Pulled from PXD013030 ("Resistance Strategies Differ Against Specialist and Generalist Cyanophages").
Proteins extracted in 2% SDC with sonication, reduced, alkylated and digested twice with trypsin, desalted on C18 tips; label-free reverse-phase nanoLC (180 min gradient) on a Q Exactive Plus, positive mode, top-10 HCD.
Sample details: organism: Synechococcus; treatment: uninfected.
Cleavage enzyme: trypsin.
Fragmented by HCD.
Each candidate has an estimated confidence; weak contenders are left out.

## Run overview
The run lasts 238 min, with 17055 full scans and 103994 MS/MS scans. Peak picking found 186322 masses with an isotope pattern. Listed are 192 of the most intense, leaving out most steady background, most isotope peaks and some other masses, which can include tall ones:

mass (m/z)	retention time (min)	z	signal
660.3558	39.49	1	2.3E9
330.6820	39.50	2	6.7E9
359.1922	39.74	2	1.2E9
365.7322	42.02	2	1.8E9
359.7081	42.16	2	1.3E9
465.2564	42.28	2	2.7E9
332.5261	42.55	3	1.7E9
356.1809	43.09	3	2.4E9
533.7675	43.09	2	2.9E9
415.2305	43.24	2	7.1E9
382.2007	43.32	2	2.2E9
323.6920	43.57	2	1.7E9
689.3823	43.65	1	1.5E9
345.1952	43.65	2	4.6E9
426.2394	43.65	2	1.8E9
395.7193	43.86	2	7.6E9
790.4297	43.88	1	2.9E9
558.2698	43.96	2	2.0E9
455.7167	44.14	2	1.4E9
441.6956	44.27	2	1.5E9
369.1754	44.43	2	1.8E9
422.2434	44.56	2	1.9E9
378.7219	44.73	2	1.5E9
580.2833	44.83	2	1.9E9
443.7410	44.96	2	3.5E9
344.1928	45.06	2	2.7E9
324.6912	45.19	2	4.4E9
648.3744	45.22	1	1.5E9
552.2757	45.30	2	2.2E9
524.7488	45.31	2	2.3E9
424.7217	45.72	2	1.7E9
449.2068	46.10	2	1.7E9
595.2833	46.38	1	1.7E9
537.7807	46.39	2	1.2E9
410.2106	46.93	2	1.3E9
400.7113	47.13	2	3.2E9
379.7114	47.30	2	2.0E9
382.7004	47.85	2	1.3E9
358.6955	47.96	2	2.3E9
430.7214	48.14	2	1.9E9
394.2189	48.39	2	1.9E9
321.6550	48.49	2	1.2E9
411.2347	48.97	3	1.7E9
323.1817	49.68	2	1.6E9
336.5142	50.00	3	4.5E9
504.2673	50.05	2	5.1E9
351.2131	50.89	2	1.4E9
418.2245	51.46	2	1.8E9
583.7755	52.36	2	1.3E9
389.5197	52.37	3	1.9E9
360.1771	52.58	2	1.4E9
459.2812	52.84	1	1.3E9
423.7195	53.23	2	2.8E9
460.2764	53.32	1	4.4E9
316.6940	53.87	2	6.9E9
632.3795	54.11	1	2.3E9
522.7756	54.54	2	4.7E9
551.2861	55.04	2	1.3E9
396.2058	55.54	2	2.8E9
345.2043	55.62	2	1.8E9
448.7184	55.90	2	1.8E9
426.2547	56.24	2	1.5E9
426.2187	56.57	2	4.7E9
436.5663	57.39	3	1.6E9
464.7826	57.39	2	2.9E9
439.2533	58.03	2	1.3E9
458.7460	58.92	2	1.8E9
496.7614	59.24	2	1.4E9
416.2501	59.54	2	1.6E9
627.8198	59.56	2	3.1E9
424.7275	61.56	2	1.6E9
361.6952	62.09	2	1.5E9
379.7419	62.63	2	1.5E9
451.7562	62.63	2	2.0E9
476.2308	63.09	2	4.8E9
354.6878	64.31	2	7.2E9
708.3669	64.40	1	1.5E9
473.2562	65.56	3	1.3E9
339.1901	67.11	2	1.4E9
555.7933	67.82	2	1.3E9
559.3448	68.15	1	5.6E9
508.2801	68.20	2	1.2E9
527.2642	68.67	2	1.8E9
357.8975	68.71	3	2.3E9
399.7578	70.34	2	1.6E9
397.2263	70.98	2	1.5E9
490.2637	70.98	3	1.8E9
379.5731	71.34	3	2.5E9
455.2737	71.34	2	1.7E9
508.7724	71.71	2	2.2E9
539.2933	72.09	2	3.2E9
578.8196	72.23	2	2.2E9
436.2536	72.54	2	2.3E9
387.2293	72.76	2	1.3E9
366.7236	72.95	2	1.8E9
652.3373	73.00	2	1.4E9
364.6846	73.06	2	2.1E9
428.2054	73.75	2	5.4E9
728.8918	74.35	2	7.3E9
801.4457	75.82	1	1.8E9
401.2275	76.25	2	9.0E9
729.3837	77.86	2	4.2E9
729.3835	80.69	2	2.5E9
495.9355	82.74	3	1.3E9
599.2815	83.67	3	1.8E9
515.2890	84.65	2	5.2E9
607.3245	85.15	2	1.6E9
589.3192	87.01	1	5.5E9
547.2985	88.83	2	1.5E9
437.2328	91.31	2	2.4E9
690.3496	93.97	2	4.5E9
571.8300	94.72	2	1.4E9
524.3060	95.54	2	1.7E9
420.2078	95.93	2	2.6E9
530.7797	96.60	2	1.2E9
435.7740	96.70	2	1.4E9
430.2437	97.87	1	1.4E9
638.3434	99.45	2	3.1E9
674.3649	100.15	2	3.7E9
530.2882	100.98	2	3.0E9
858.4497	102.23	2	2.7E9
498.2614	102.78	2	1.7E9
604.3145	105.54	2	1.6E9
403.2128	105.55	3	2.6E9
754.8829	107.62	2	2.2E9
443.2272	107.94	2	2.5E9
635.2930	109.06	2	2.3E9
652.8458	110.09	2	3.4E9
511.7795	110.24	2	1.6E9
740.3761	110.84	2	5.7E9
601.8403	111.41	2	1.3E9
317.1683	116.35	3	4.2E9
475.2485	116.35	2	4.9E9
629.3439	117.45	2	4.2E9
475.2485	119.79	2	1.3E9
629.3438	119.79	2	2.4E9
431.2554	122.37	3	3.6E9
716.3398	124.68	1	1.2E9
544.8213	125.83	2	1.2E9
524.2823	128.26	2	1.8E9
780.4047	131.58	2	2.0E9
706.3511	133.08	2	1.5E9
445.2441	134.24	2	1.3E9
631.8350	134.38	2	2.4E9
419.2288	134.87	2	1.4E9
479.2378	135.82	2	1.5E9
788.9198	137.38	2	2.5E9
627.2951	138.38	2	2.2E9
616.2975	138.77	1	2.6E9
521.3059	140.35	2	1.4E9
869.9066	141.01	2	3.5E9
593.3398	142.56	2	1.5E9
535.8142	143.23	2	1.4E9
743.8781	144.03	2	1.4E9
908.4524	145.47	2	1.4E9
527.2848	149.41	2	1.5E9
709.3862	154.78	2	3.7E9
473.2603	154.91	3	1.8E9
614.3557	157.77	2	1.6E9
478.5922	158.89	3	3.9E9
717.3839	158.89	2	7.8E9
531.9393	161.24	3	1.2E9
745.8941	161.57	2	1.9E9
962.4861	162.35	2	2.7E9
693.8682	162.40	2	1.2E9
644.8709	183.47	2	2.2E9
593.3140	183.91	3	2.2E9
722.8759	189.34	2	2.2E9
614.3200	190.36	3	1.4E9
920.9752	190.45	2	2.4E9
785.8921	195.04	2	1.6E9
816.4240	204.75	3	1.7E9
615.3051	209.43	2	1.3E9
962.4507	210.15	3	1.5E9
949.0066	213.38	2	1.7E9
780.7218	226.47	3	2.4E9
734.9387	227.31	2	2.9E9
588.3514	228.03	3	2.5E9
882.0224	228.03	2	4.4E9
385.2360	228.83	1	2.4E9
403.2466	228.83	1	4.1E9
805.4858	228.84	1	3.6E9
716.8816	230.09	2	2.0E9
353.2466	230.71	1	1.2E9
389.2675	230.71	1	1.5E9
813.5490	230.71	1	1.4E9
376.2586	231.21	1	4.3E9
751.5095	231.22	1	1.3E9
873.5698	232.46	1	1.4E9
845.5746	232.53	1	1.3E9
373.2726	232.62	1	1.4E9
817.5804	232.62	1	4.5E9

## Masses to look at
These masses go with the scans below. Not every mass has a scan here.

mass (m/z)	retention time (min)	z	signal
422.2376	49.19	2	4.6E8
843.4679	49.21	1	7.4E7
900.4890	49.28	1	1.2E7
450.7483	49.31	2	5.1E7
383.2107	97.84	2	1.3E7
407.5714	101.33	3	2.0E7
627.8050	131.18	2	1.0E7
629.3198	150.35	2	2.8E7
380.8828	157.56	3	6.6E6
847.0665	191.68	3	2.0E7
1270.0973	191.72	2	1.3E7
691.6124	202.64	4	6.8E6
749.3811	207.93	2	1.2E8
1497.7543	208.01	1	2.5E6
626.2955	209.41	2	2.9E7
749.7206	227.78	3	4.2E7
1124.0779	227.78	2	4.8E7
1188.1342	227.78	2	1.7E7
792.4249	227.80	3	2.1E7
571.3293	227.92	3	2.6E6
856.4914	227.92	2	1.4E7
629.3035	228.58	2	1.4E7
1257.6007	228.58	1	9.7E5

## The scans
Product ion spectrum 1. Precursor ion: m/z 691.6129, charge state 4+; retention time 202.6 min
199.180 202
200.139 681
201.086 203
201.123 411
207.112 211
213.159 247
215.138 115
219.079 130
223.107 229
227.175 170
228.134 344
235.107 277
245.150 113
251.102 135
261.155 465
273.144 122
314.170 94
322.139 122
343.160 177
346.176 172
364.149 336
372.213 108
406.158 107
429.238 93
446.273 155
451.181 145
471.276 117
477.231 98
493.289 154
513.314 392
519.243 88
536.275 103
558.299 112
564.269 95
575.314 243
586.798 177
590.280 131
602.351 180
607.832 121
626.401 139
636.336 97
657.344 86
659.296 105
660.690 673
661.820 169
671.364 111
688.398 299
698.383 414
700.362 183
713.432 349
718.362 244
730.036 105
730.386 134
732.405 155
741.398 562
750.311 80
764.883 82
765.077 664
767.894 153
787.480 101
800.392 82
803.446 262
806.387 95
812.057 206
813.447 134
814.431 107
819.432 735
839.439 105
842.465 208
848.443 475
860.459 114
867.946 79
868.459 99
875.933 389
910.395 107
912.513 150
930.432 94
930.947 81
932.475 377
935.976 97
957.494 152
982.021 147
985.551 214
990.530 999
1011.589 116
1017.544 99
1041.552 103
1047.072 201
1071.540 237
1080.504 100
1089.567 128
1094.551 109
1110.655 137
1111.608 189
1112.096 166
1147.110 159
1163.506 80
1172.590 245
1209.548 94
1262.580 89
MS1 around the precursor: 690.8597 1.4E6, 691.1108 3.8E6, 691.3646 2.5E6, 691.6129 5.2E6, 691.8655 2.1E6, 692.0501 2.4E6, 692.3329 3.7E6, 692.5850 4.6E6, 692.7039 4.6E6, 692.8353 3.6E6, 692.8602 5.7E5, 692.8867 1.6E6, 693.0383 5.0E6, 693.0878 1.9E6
Peak annotations: no ion series assigned
Possible sequences: unassigned

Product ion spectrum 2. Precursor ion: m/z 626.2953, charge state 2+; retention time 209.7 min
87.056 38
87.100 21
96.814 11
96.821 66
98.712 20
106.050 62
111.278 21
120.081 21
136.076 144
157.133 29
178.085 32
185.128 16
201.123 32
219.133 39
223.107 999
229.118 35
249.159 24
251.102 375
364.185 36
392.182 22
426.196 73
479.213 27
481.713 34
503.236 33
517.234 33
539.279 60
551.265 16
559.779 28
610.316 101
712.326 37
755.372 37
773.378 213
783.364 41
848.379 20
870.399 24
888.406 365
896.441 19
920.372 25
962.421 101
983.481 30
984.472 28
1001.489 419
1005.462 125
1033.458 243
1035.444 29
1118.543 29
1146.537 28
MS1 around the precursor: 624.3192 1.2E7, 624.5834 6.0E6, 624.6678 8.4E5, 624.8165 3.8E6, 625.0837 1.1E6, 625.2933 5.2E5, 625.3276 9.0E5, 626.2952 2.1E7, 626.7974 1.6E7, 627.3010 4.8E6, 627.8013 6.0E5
Peak annotations: no ion series assigned
Possible sequences: unassigned

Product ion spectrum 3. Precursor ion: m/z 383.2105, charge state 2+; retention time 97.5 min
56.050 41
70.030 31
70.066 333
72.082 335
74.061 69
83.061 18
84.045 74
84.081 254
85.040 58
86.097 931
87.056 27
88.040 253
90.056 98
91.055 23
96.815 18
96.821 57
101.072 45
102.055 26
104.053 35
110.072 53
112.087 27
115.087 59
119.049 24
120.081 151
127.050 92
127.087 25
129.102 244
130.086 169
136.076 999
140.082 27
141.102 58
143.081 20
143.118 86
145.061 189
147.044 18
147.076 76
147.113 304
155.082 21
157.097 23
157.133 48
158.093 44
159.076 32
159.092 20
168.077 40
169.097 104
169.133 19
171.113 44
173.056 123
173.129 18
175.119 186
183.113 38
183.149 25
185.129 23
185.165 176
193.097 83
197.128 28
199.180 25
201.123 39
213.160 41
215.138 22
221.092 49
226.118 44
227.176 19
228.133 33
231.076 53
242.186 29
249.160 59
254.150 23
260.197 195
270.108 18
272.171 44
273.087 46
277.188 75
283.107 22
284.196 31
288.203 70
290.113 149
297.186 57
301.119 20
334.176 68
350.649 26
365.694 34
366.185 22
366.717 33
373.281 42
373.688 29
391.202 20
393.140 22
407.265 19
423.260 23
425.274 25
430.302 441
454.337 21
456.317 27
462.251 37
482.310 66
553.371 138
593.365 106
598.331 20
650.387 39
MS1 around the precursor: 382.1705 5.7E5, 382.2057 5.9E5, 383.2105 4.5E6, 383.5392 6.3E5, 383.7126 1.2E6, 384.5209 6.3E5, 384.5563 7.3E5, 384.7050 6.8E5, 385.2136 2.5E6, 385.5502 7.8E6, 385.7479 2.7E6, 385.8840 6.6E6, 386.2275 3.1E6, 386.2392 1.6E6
Peak annotations: 84.081: K-NH3 immonium; 86.097: L/I immonium; 88.040: a1; 129.102: y1-H2O; 130.086: y1-NH3; 136.076: Y immonium; 143.118: GL-CO internal; 145.061: a2; 147.113: y1; 171.113: GL internal; 173.056: b2; 193.097: GY-CO internal; 199.180: LL-CO internal; 221.092: GY internal; 227.176: LL internal; 242.186: y2-H2O; 260.197: y2; 284.196: GLL internal; 297.186: y5^2; 334.176: YGL internal; 373.281: y3; 393.140: b4; 430.302: y4; 593.365: y5; 650.387: y6
Possible sequences:
  DGYGLLK, near certain, 99%

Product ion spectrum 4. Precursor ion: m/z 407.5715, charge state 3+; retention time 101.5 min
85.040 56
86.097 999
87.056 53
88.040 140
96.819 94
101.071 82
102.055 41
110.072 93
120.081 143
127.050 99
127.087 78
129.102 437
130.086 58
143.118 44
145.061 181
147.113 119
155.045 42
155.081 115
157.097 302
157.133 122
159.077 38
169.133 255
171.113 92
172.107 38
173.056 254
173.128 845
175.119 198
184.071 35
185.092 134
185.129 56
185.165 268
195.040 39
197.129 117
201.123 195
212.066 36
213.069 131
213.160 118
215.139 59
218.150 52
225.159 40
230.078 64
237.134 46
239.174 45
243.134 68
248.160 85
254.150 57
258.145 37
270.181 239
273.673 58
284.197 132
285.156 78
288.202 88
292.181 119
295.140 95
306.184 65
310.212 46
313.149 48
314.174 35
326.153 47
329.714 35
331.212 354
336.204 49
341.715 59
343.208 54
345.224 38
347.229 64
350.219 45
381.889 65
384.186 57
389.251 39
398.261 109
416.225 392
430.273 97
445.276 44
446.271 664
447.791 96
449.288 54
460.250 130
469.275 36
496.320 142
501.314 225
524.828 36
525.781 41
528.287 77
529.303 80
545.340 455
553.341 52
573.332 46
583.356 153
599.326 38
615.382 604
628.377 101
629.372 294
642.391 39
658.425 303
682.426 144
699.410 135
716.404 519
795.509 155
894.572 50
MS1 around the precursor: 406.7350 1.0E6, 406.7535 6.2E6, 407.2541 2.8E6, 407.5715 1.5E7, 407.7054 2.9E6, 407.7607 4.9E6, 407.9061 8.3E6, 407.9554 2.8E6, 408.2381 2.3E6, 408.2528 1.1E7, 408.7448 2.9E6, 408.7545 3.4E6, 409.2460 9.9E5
Peak annotations: 86.097: L/I immonium; 88.040: a1; 110.072: H immonium; 129.102: y1-H2O; 130.086: y1-NH3; 145.061: a2; 147.113: y1; 155.045: b2-H2O; 173.056: b2; 212.066: b3-H2O; 215.139: y4-NH3^2; 230.078: b3; 248.160: y2; 254.150: GPV internal; 292.181: y5^2; 310.212: PVL internal; 331.212: y9^3; 336.204: VHV internal; 341.715: y6^2; 347.229: y3; 350.219: y10^3; 389.251: y7-H2O^2; 398.261: y7^2; 447.791: y8^2; 449.288: VLVH internal; 496.320: y9^2; 524.828: y10^2; 553.341: y11^2; 583.356: y5; 682.426: y6; 795.509: y7; 894.572: y8
Possible sequences:
  DGGPVLVHVVTK, near certain, 99%
Probable co-eluting peptide: GVLVGLTR (2+, m/z 407.76): 157.097: b2; 175.119: y1; 270.181: b3; 446.271: y4; 545.340: y5; 658.425: y6

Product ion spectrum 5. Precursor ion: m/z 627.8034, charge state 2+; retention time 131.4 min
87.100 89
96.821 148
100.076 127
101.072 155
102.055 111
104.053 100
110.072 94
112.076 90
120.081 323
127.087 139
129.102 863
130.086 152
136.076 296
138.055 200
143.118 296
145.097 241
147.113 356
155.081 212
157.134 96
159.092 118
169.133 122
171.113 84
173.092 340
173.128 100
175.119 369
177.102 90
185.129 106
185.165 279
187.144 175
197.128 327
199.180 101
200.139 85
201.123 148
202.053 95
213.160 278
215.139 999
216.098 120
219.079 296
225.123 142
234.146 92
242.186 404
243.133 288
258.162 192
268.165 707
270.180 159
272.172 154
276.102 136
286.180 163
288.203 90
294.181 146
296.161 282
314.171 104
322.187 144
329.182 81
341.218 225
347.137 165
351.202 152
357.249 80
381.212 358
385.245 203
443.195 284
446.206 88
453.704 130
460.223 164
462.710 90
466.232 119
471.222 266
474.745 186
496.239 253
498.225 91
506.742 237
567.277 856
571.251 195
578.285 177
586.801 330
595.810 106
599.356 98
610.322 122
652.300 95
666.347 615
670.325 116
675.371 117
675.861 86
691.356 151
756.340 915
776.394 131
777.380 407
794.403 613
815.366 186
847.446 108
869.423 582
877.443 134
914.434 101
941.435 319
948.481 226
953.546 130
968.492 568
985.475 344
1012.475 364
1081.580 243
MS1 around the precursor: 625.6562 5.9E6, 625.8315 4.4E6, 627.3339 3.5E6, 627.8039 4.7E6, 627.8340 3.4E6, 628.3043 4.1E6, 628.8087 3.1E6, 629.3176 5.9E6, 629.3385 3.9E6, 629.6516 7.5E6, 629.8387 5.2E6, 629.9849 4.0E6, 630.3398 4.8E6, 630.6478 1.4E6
Peak annotations: 101.072: Q immonium; 102.055: a1; 104.053: M immonium; 120.081: F immonium; 129.102: y1-H2O; 130.086: y1-NH3; 147.113: y1; 215.139: a2; 225.123: b2-H2O; 243.133: b2; 294.181: y2; 296.161: b3-H2O; 314.171: b3; 347.137: AM[+15.9949]Q internal; 381.212: y3; 443.195: b4-H2O; 446.206: AM[+15.9949]QV internal; 460.223: LAM[+15.9949]Q internal; 462.710: y8-NH3^2; 471.222: y8^2; 474.745: y9-CH4SO^2; 496.239: y4; 498.225: y9-NH3^2; 506.742: y9^2; 567.277: y5; 571.251: b5-H2O; 666.347: y6; 670.325: b6-H2O; 776.394: y7-H2O; 777.380: y7-NH3; 794.403: y7; 877.443: y8-CH4SO; 941.435: y8; 948.481: y9-CH4SO; 1012.475: y9
Possible sequences:
  ELAM[+15.9949]QVADSFK, near certain, 99%

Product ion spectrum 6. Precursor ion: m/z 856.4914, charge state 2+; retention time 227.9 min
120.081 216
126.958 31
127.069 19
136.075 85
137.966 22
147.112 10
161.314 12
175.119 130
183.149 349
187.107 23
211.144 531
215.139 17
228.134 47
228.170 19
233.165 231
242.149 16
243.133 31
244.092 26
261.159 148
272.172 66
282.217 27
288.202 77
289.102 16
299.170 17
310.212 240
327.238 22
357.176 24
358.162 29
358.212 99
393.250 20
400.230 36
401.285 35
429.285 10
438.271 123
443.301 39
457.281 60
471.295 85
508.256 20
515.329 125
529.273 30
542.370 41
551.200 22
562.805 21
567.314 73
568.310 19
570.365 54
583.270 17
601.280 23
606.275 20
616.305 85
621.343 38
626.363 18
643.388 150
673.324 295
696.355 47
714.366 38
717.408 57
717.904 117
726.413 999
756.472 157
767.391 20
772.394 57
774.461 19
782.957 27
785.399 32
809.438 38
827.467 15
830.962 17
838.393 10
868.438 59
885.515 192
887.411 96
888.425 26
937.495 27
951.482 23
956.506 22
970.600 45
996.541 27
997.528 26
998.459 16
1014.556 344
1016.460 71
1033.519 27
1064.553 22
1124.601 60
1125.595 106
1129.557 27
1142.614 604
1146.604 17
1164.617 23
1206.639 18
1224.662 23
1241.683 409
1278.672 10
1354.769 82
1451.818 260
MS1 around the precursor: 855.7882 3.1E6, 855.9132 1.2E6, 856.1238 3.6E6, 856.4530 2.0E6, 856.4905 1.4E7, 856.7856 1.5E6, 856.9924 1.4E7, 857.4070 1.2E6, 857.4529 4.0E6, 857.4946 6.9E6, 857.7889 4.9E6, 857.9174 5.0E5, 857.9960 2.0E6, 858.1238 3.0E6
Peak annotations: 120.081: F immonium; 175.119: y1; 183.149: LP-CO internal; 211.144: LP internal; 215.139: EL-CO internal; 228.134: VQ internal; 233.165: a2; 242.149: LQ internal; 243.133: EL internal; 261.159: b2; 288.202: y2; 310.212: PLV internal; 357.176: VQE internal; 358.212: b3; 401.285: y3; 438.271: PLVQ internal; 443.301: a4; 471.295: b4; 515.329: y4; 542.370: a5; 562.805: y9-H2O^2; 567.314: PLVQE internal; 570.365: b5; 621.343: y10^2; 626.363: y5-NH3; 643.388: y5; 696.355: PLVQEE internal; 717.408: y12-H2O^2; 717.904: y12-NH3^2; 726.413: y12^2; 756.472: y6; 782.957: y13^2; 827.467: b7; 885.515: y7; 956.506: b8; 996.541: y8-H2O; 997.528: y8-NH3; 1014.556: y8; 1124.601: y9-H2O; 1125.595: y9-NH3; 1142.614: y9; 1224.662: y10-NH3; 1241.683: y10; 1354.769: y11; 1451.818: y12
Possible sequences:
  FLPLVQEELQNLLR, near certain, 99%

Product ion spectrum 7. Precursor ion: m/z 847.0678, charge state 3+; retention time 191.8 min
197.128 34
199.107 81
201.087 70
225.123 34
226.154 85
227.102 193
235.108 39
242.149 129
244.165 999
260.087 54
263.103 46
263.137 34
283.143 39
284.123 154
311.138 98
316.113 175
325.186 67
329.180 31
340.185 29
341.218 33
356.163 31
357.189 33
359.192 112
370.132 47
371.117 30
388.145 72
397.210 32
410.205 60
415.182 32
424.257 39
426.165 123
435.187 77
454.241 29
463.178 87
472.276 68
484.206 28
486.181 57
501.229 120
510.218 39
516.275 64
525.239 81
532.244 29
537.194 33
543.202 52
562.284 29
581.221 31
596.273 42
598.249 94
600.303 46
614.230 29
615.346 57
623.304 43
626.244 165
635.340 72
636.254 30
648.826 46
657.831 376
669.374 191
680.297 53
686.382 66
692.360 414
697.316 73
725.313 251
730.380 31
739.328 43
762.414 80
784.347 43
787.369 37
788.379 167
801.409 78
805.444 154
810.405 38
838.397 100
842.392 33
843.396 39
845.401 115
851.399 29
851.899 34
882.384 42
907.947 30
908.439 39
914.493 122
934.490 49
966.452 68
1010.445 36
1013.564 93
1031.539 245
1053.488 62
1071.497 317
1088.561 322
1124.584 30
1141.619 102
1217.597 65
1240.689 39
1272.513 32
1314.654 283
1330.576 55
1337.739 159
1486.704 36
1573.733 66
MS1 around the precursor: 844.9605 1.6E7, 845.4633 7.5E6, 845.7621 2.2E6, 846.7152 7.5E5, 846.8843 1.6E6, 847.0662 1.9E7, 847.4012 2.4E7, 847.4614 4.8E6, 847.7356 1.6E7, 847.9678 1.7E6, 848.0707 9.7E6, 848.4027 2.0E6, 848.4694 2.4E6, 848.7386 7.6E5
Peak annotations: 199.107: PE-CO internal; 201.087: b2; 226.154: y2-H2O; 227.102: PE internal; 235.108: DF-CO internal; 242.149: LQ internal; 244.165: y2; 260.087: SGD internal; 263.103: DF internal; 263.137: YV internal; 283.143: FY-CO internal; 284.123: PEG internal; 311.138: FY internal; 316.113: b3; 329.180: LQS internal; 340.185: PEL internal; 341.218: VLQ internal; 359.192: y3; 388.145: QSGD internal; 397.210: GPEL internal; 410.205: FYV internal; 426.165: DFY internal; 435.187: a4; 463.178: b4; 472.276: y4; 510.218: PEGPE internal; 516.275: y9^2; 598.249: a5; 600.303: y11-H2O^2; 623.304: PEGPEL internal; 626.244: b5; 635.340: y5; 648.826: y12-H2O^2; 657.831: y12^2; 692.360: y6; 697.316: a6; 725.313: b6; 787.369: y15^2; 805.444: y7; 810.405: a7; 838.397: b7; 842.392: y16-H2O^2; 851.399: y16^2; 851.899: y16^2 13C; 907.947: y17^2; 934.490: y8; 966.452: b8; 1031.539: y9; 1053.488: b9; 1088.561: y10; 1217.597: y11; 1314.654: y12; 1486.704: y14; 1573.733: y15
Possible sequences:
  AEDFYVLQSGDPEGPELGYIDPK, near certain, 99%

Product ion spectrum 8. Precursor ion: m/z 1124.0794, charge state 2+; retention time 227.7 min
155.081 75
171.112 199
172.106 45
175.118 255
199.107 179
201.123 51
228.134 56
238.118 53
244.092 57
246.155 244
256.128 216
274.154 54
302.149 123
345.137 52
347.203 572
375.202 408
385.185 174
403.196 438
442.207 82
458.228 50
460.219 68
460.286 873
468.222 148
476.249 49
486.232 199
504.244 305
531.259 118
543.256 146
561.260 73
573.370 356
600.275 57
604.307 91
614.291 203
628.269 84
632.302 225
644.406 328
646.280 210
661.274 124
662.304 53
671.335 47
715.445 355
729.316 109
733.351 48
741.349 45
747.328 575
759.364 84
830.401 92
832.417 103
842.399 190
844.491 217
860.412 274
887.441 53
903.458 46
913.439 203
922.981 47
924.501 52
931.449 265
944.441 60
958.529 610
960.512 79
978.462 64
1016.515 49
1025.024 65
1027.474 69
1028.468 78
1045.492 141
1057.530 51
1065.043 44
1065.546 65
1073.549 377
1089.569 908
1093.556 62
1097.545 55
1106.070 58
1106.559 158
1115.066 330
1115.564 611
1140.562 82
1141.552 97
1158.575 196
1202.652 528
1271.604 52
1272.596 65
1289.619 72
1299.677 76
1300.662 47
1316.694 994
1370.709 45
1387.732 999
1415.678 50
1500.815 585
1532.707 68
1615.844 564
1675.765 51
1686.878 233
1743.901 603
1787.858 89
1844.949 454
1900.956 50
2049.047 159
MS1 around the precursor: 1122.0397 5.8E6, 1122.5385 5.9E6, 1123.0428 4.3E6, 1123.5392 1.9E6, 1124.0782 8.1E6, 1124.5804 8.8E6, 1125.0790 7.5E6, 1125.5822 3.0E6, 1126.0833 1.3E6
Peak annotations: 155.081: PG internal; 171.112: a2; 175.118: y1; 199.107: b2; 228.134: a3; 238.118: b3-H2O; 244.092: NE internal; 246.155: y2; 256.128: b3; 302.149: PGF internal; 345.137: TGAD internal; 347.203: y3; 375.202: a4; 385.185: b4-H2O; 403.196: b4; 460.219: PGFTG internal; 460.286: y4; 476.249: a5; 486.232: b5-H2O; 504.244: b5; 543.256: b6-H2O; 561.260: b6; 573.370: y5; 604.307: a7; 614.291: b7-H2O; 632.302: b7; 644.406: y6; 715.445: y7; 729.316: b8-H2O; 747.328: b8; 832.417: a9; 842.399: b9-H2O; 844.491: y8; 860.412: b9; 903.458: a10; 913.439: b10-H2O; 922.981: y18^2; 931.449: b10; 958.529: y9; 1016.515: y20-NH3^2; 1025.024: y20^2; 1027.474: b11-H2O; 1028.468: b11-NH3; 1045.492: b11; 1065.043: y21-NH3^2; 1065.546: y21-NH3^2 13C; 1073.549: y21^2; 1089.569: y10; 1115.066: prec-H2O^2; 1115.564: prec-NH3^2; 1140.562: b12-H2O; 1141.552: b12-NH3; 1158.575: b12; 1202.652: y11; 1271.604: b13-H2O; 1272.596: b13-NH3; 1289.619: b13; 1299.677: y12-NH3; 1316.694: y12; 1370.709: y13-NH3; 1387.732: y13; 1500.815: y14; 1532.707: b15; 1615.844: y15; 1686.878: y16; 1743.901: y17; 1787.858: b18; 1844.949: y18; 1900.956: b19; 2049.047: y20
Possible sequences:
  TPGFTGADLANLMNEAAILTAR, near certain, 99%

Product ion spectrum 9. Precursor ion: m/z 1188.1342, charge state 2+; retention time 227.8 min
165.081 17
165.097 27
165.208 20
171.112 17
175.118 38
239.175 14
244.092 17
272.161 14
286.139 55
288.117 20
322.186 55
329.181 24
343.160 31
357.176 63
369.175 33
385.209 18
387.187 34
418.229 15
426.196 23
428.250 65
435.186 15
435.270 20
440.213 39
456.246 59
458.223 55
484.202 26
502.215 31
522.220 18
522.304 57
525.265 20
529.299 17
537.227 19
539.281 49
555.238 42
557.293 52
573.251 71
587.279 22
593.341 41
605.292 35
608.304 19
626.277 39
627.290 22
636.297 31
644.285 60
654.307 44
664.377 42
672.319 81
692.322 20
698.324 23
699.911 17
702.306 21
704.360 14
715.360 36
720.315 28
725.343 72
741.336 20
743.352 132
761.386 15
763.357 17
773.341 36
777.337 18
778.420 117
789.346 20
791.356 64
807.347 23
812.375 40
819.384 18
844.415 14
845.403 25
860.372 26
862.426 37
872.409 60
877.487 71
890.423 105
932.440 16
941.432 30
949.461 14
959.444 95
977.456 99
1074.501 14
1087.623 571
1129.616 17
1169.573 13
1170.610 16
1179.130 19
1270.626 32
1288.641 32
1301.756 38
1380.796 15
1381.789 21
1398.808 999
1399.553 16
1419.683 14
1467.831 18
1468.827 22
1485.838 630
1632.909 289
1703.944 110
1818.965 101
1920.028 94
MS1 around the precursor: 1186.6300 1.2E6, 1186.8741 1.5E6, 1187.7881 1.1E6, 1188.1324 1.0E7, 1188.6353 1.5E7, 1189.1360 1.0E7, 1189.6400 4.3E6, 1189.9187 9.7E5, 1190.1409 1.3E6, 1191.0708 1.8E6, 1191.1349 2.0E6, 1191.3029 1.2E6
Peak annotations: 171.112: b2; 175.118: y1; 244.092: ADG internal; 272.161: GLT internal; 286.139: b3; 288.117: TDA internal; 322.186: y2; 343.160: b4; 357.176: ADGL internal; 387.187: DGLT internal; 428.250: a5; 435.186: TDAF internal; 435.270: y3; 456.246: b5; 522.304: y4; 529.299: a6; 539.281: b6-H2O; 557.293: b6; 593.341: y5; 654.307: b7-H2O; 664.377: y6; 672.319: b7; 699.911: y13^2; 715.360: a8; 725.343: b8-H2O; 743.352: b8; 761.386: y7-NH3; 778.420: y7; 862.426: a9; 872.409: b9-H2O; 877.487: y8; 890.423: b9; 949.461: a10; 959.444: b10-H2O; 977.456: b10; 1074.501: b11; 1087.623: y10; 1169.573: b12-H2O; 1179.130: prec-H2O^2; 1270.626: b13-H2O; 1288.641: b13; 1301.756: y12; 1380.796: y13-H2O; 1381.789: y13-NH3; 1398.808: y13; 1467.831: y14-H2O; 1468.827: y14-H2O 13C; 1485.838: y14; 1632.909: y15; 1703.944: y16; 1818.965: y17; 1920.028: y18
Possible sequences:
  VADGLTDAFSPLTPIVNAASIFR, near certain, 99%

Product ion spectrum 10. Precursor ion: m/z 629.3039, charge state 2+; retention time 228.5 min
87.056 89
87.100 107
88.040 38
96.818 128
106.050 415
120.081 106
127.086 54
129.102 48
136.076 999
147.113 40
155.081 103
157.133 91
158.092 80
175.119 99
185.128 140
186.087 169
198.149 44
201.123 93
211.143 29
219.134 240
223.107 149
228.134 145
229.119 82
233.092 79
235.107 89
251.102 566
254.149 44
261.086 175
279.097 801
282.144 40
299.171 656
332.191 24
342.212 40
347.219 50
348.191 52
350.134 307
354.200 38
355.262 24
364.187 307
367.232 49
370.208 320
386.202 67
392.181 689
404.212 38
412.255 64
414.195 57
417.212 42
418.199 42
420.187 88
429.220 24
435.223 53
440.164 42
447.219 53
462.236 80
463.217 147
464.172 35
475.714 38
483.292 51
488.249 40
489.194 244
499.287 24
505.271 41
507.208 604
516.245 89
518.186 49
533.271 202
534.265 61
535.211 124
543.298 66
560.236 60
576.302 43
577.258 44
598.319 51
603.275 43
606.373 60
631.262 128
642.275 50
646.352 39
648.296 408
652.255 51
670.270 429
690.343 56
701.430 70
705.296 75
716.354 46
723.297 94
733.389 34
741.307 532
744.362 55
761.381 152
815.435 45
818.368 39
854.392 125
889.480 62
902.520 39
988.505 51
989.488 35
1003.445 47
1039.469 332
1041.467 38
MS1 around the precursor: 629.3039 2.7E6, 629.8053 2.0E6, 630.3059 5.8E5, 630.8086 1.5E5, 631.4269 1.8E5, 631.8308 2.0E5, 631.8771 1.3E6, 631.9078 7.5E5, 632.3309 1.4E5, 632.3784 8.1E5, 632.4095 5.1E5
Peak annotations: 87.056: N immonium; 88.040: a1; 106.050: y1; 136.076: Y immonium; 157.133: AI-CO internal; 158.092: NA-CO internal; 185.128: AI internal; 186.087: NA internal; 201.123: y2-H2O; 219.134: y2; 228.134: IN internal; 229.119: LD internal; 235.107: YA internal; 251.102: a2; 261.086: b2-H2O; 279.097: b2; 299.171: AIN internal; 348.191: YAI internal; 350.134: DYA internal; 364.187: a3; 370.208: AINA internal; 386.202: y4-H2O; 392.181: b3; 404.212: y4; 412.255: INAL internal; 462.236: YAIN internal; 463.217: LDYA internal; 489.194: b4-H2O; 499.287: y5-H2O; 507.208: b4; 642.275: a5; 652.255: b5-H2O; 670.270: b5; 723.297: b6-H2O; 733.389: y7-H2O; 741.307: b6; 854.392: b7; 1039.469: b9
Possible sequences:
  [+27.9949]-SYLDYAINALS, very likely, 90%

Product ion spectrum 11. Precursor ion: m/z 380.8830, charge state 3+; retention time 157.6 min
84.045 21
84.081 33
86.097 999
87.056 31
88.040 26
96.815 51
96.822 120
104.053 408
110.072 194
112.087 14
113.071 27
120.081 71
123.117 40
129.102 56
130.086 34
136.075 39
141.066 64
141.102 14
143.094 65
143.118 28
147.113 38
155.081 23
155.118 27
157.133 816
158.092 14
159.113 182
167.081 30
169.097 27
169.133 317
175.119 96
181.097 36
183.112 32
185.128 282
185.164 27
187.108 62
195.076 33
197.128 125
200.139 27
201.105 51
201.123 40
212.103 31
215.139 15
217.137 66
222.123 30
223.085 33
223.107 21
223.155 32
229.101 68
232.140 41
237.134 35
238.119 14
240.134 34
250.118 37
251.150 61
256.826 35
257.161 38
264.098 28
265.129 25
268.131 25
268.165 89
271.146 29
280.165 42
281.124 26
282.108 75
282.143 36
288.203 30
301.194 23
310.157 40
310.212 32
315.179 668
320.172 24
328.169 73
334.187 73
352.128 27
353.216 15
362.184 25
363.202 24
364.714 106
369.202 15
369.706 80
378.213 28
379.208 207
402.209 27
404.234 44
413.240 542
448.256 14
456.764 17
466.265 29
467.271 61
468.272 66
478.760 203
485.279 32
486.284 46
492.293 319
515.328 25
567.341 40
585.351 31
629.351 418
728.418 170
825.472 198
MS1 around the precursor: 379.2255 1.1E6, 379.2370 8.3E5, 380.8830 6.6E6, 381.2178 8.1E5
Peak annotations: 86.097: L/I immonium; 104.053: M immonium; 110.072: H immonium; 112.087: R-NH3 immonium; 120.081: F immonium; 157.133: a2; 158.092: y1-NH3; 169.133: PV-CO internal; 175.119: y1; 185.128: b2; 197.128: PV internal; 201.105: MP-CO internal; 223.155: HL-CO internal; 229.101: MP internal; 232.140: y2; 237.134: VH internal; 251.150: HL internal; 315.179: y5^2; 328.169: MPV internal; 334.187: PVH internal; 362.184: y3-NH3; 364.714: y6^2; 379.208: y3; 413.240: y7^2; 478.760: y8^2; 492.293: y4; 629.351: y5; 728.418: y6; 825.472: y7
Possible sequences:
  ALMPVHLFGR, near certain, 99%

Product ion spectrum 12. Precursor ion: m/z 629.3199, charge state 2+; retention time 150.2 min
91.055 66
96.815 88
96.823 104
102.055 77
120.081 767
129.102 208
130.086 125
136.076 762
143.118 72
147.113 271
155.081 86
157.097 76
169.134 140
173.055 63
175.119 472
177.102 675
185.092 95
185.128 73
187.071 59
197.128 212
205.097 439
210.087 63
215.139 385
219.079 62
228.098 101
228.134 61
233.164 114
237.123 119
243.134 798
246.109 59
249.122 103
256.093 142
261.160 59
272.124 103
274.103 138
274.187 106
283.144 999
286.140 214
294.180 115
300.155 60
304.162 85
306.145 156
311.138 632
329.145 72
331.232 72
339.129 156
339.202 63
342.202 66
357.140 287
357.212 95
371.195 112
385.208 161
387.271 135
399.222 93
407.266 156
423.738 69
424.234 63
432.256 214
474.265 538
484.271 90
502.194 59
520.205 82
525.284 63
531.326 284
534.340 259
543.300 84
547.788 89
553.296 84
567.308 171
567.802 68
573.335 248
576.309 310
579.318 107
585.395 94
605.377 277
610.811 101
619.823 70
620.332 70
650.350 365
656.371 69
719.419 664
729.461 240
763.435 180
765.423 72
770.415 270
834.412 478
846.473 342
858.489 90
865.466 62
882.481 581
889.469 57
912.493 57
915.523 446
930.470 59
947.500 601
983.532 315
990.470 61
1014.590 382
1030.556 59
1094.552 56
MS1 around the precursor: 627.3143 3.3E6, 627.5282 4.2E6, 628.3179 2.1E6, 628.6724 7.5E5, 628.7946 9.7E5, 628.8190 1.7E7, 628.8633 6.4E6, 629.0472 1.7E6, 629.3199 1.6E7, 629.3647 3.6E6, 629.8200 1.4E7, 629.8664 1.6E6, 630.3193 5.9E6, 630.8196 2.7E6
Peak annotations: 102.055: E immonium; 120.081: F immonium; 136.076: Y immonium; 175.119: y1; 283.144: a2; 300.155: GLE internal; 304.162: y2; 311.138: b2; 399.222: VGLE internal; 474.265: y4; 547.788: y9^2; 573.335: y5; 656.371: y6-CH4SO; 770.415: y7-CH4SO; 834.412: y7; 930.470: y8-NH3; 947.500: y8; 1094.552: y9
Possible sequences:
  YFLNM[+15.9949]VGLER, near certain, 99%

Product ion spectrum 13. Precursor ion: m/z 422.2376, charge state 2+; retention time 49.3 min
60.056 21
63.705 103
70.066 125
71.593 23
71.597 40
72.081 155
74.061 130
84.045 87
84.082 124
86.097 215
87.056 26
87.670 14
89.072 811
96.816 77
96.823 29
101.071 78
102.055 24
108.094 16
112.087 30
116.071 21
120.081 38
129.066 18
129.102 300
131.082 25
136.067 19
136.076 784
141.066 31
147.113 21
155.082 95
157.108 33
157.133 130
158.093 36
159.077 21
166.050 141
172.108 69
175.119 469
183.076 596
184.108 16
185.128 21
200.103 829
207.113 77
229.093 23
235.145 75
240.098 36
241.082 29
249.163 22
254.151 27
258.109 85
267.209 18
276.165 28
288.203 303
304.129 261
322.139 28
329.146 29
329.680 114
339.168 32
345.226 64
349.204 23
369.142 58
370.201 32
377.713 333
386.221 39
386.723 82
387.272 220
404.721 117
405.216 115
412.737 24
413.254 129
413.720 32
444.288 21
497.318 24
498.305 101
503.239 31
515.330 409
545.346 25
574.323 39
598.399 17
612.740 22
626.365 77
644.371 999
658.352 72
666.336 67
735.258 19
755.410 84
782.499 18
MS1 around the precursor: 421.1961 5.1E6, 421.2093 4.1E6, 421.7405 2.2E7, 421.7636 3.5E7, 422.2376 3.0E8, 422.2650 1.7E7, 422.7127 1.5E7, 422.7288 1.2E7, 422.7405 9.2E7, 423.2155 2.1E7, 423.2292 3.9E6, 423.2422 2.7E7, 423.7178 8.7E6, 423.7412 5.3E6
Peak annotations: 72.081: V immonium; 84.045: E-H2O immonium; 86.097: L/I immonium; 101.071: Q immonium; 102.055: E immonium; 112.087: R-NH3 immonium; 157.108: y1-H2O; 158.093: y1-NH3; 172.108: a2; 175.119: y1; 183.076: b2-NH3; 200.103: b2; 240.098: QE-H2O internal; 258.109: QE internal; 288.203: y2; 329.146: b3; 377.713: y6-H2O^2; 386.723: y6^2; 387.272: y3; 413.720: prec-NH3^2; 497.318: y4-H2O; 498.305: y4-NH3; 515.330: y4; 626.365: y5-H2O; 644.371: y5; 755.410: y6-NH3
Possible sequences:
  AQEQVLR, near certain, 99%

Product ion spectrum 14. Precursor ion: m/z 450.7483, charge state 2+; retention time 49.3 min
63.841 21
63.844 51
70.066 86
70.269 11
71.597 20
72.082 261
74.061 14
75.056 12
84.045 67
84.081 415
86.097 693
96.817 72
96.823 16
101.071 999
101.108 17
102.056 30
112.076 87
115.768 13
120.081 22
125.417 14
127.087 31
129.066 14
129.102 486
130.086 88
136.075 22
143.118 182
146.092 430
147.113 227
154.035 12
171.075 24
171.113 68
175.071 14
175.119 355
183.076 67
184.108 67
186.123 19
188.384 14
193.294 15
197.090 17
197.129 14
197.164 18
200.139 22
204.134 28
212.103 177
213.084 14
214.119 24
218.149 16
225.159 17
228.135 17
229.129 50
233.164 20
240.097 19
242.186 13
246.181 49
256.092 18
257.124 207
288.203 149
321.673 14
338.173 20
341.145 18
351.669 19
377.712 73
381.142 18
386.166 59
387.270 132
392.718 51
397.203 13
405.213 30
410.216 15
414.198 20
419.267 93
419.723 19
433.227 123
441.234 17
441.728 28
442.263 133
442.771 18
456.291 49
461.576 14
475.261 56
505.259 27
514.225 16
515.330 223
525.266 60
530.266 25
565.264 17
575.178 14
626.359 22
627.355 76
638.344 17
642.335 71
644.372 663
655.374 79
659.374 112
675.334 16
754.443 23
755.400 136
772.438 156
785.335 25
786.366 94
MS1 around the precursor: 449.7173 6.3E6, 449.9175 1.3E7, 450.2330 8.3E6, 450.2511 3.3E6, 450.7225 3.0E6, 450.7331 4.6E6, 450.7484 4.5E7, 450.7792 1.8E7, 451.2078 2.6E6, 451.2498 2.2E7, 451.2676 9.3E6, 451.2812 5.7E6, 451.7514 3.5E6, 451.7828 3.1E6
Compared with scan 13, the neutral mass is about 57.02 Da heavier. Recurring here: that scan's y1, y2, y3, y4 and y5. Moved by the same mass: that scan's b2 to 257.124, b3 to 386.166.
Peak annotations: 72.082: V immonium; 84.045: E-H2O immonium; 86.097: L/I immonium; 101.071: a1; 102.056: E immonium; 129.066: b1; 175.119: y1; 200.139: QV-CO internal; 228.135: QV internal; 229.129: a2; 240.097: b2-NH3; 257.124: b2; 288.203: y2; 377.712: y6-H2O^2; 386.166: b3; 387.270: y3; 514.225: b4; 515.330: y4; 626.359: y5-H2O; 644.372: y5; 755.400: y6-NH3; 772.438: y6
Possible sequences:
  [+57.0215]-AQEQVLR, very likely, 90%

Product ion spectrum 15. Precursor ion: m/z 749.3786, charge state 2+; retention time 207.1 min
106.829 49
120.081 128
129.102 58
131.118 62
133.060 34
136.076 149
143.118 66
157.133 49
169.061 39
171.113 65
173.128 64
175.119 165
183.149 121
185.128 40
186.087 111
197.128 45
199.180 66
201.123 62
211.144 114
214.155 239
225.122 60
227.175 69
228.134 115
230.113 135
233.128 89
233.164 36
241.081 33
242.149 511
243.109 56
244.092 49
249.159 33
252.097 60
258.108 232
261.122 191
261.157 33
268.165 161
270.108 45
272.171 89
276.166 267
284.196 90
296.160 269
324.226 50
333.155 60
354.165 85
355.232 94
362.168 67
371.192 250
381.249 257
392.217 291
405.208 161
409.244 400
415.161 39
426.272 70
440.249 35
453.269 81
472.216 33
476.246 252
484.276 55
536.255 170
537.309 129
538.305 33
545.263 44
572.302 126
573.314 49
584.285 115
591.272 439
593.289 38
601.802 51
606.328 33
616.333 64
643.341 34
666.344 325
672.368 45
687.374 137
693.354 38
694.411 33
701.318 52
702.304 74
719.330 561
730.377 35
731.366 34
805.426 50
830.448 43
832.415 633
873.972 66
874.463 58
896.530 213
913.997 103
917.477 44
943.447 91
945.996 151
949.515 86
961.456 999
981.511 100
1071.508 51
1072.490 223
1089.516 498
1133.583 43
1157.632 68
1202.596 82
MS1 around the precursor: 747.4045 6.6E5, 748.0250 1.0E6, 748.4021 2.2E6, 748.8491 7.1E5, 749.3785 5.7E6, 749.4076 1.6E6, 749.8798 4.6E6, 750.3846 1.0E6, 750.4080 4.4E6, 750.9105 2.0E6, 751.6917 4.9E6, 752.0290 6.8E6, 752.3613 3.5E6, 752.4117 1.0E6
Peak annotations: 157.133: AI-CO internal; 175.119: y1; 185.128: AI internal; 199.180: IL-CO internal; 214.155: LQ-CO internal; 227.175: IL internal; 230.113: QE-CO internal; 242.149: LQ internal; 244.092: QD internal; 258.108: QE internal; 268.165: a3; 276.166: y2; 296.160: b3; 355.232: ILQ internal; 371.192: LQE internal; 381.249: a4; 392.217: b4-NH3; 405.208: y3; 409.244: b4; 426.272: AILQ internal; 476.246: y4; 484.276: ILQE internal; 536.255: y9-H2O^2; 545.263: y9^2; 591.272: y5; 593.289: y10-NH3^2; 601.802: y10^2; 666.344: b6; 701.318: y6-H2O; 702.304: y6-NH3; 719.330: y6; 832.415: y7; 943.447: y8-H2O; 961.456: y8; 1071.508: y9-H2O; 1072.490: y9-NH3; 1089.516: y9; 1202.596: y10
Possible sequences:
  [-17.0265]-QAILQELQDAETR, near certain, 98%

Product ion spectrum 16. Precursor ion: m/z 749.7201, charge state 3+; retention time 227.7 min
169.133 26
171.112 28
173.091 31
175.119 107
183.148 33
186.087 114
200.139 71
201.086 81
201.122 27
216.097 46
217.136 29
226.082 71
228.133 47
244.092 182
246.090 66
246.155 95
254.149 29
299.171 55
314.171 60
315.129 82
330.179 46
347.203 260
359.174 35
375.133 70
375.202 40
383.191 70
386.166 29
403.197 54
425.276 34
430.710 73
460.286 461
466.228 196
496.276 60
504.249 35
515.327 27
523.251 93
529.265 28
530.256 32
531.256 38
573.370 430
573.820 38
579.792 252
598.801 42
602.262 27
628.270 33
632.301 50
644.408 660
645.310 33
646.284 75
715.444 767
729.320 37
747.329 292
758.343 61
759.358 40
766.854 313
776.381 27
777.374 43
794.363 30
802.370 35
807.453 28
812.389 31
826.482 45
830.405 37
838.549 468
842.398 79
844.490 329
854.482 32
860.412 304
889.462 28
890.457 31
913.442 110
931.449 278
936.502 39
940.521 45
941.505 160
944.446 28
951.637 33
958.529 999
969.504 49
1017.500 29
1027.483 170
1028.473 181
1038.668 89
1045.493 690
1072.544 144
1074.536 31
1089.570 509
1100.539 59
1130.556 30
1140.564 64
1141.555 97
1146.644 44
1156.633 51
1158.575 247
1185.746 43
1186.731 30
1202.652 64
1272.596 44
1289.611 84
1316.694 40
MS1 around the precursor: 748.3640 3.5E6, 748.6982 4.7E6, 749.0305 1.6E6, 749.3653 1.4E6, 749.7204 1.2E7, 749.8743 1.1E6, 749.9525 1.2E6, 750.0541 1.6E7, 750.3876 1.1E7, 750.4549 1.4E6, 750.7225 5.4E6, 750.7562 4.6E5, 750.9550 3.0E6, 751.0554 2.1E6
Same neutral mass as scan 8, in a different charge state and at about the same time. Recurring here: that scan's y5, y6, y7, y8, y9, y10, y11 and y12.
Peak annotations: 171.112: a2; 173.091: TA internal; 175.119: y1; 186.087: AN internal; 201.086: EA internal; 216.097: NE-CO internal; 226.082: NE-H2O internal; 228.133: a3; 244.092: NE internal; 246.090: MN internal; 246.155: y2; 299.171: LAN internal; 315.129: NEA internal; 330.179: y3-NH3; 347.203: y3; 359.174: NLM internal; 375.133: MNE internal; 375.202: a4; 386.166: NEAA internal; 403.197: b4; 460.286: y4; 504.249: b5; 531.256: PGFTGA internal; 573.370: y5; 632.301: b7; 644.408: y6; 715.444: y7; 729.320: b8-H2O; 747.329: b8; 826.482: y8-H2O; 842.398: b9-H2O; 844.490: y8; 860.412: b9; 913.442: b10-H2O; 931.449: b10; 940.521: y9-H2O; 941.505: y9-NH3; 958.529: y9; 1017.500: a11; 1027.483: b11-H2O; 1028.473: b11-NH3; 1045.493: b11; 1072.544: y10-NH3; 1089.570: y10; 1140.564: b12-H2O; 1141.555: b12-NH3; 1158.575: b12; 1202.652: y11; 1272.596: b13-NH3; 1289.611: b13; 1316.694: y12
Possible sequences:
  TPGFTGADLANLMNEAAILTAR, very likely, 95%

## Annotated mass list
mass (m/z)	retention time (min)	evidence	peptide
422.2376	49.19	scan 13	AQEQVLR
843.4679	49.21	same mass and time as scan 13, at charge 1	AQEQVLR
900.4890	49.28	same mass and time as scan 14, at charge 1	[+57.0215]-AQEQVLR
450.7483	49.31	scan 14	[+57.0215]-AQEQVLR
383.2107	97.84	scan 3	DGYGLLK
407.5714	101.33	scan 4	DGGPVLVHVVTK
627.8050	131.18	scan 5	ELAM[+15.9949]QVADSFK
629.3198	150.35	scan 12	YFLNM[+15.9949]VGLER
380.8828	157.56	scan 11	ALMPVHLFGR
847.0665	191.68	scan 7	AEDFYVLQSGDPEGPELGYIDPK
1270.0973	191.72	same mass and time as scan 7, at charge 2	AEDFYVLQSGDPEGPELGYIDPK
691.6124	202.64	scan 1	unassigned
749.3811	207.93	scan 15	[-17.0265]-QAILQELQDAETR
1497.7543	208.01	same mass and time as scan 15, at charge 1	[-17.0265]-QAILQELQDAETR
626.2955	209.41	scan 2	unassigned
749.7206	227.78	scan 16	TPGFTGADLANLMNEAAILTAR
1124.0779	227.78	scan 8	TPGFTGADLANLMNEAAILTAR
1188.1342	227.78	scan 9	VADGLTDAFSPLTPIVNAASIFR
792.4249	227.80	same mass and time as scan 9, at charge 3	VADGLTDAFSPLTPIVNAASIFR
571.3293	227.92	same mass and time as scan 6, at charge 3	FLPLVQEELQNLLR
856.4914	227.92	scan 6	FLPLVQEELQNLLR
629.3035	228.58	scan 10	[+27.9949]-SYLDYAINALS
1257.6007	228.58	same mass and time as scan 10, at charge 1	[+27.9949]-SYLDYAINALS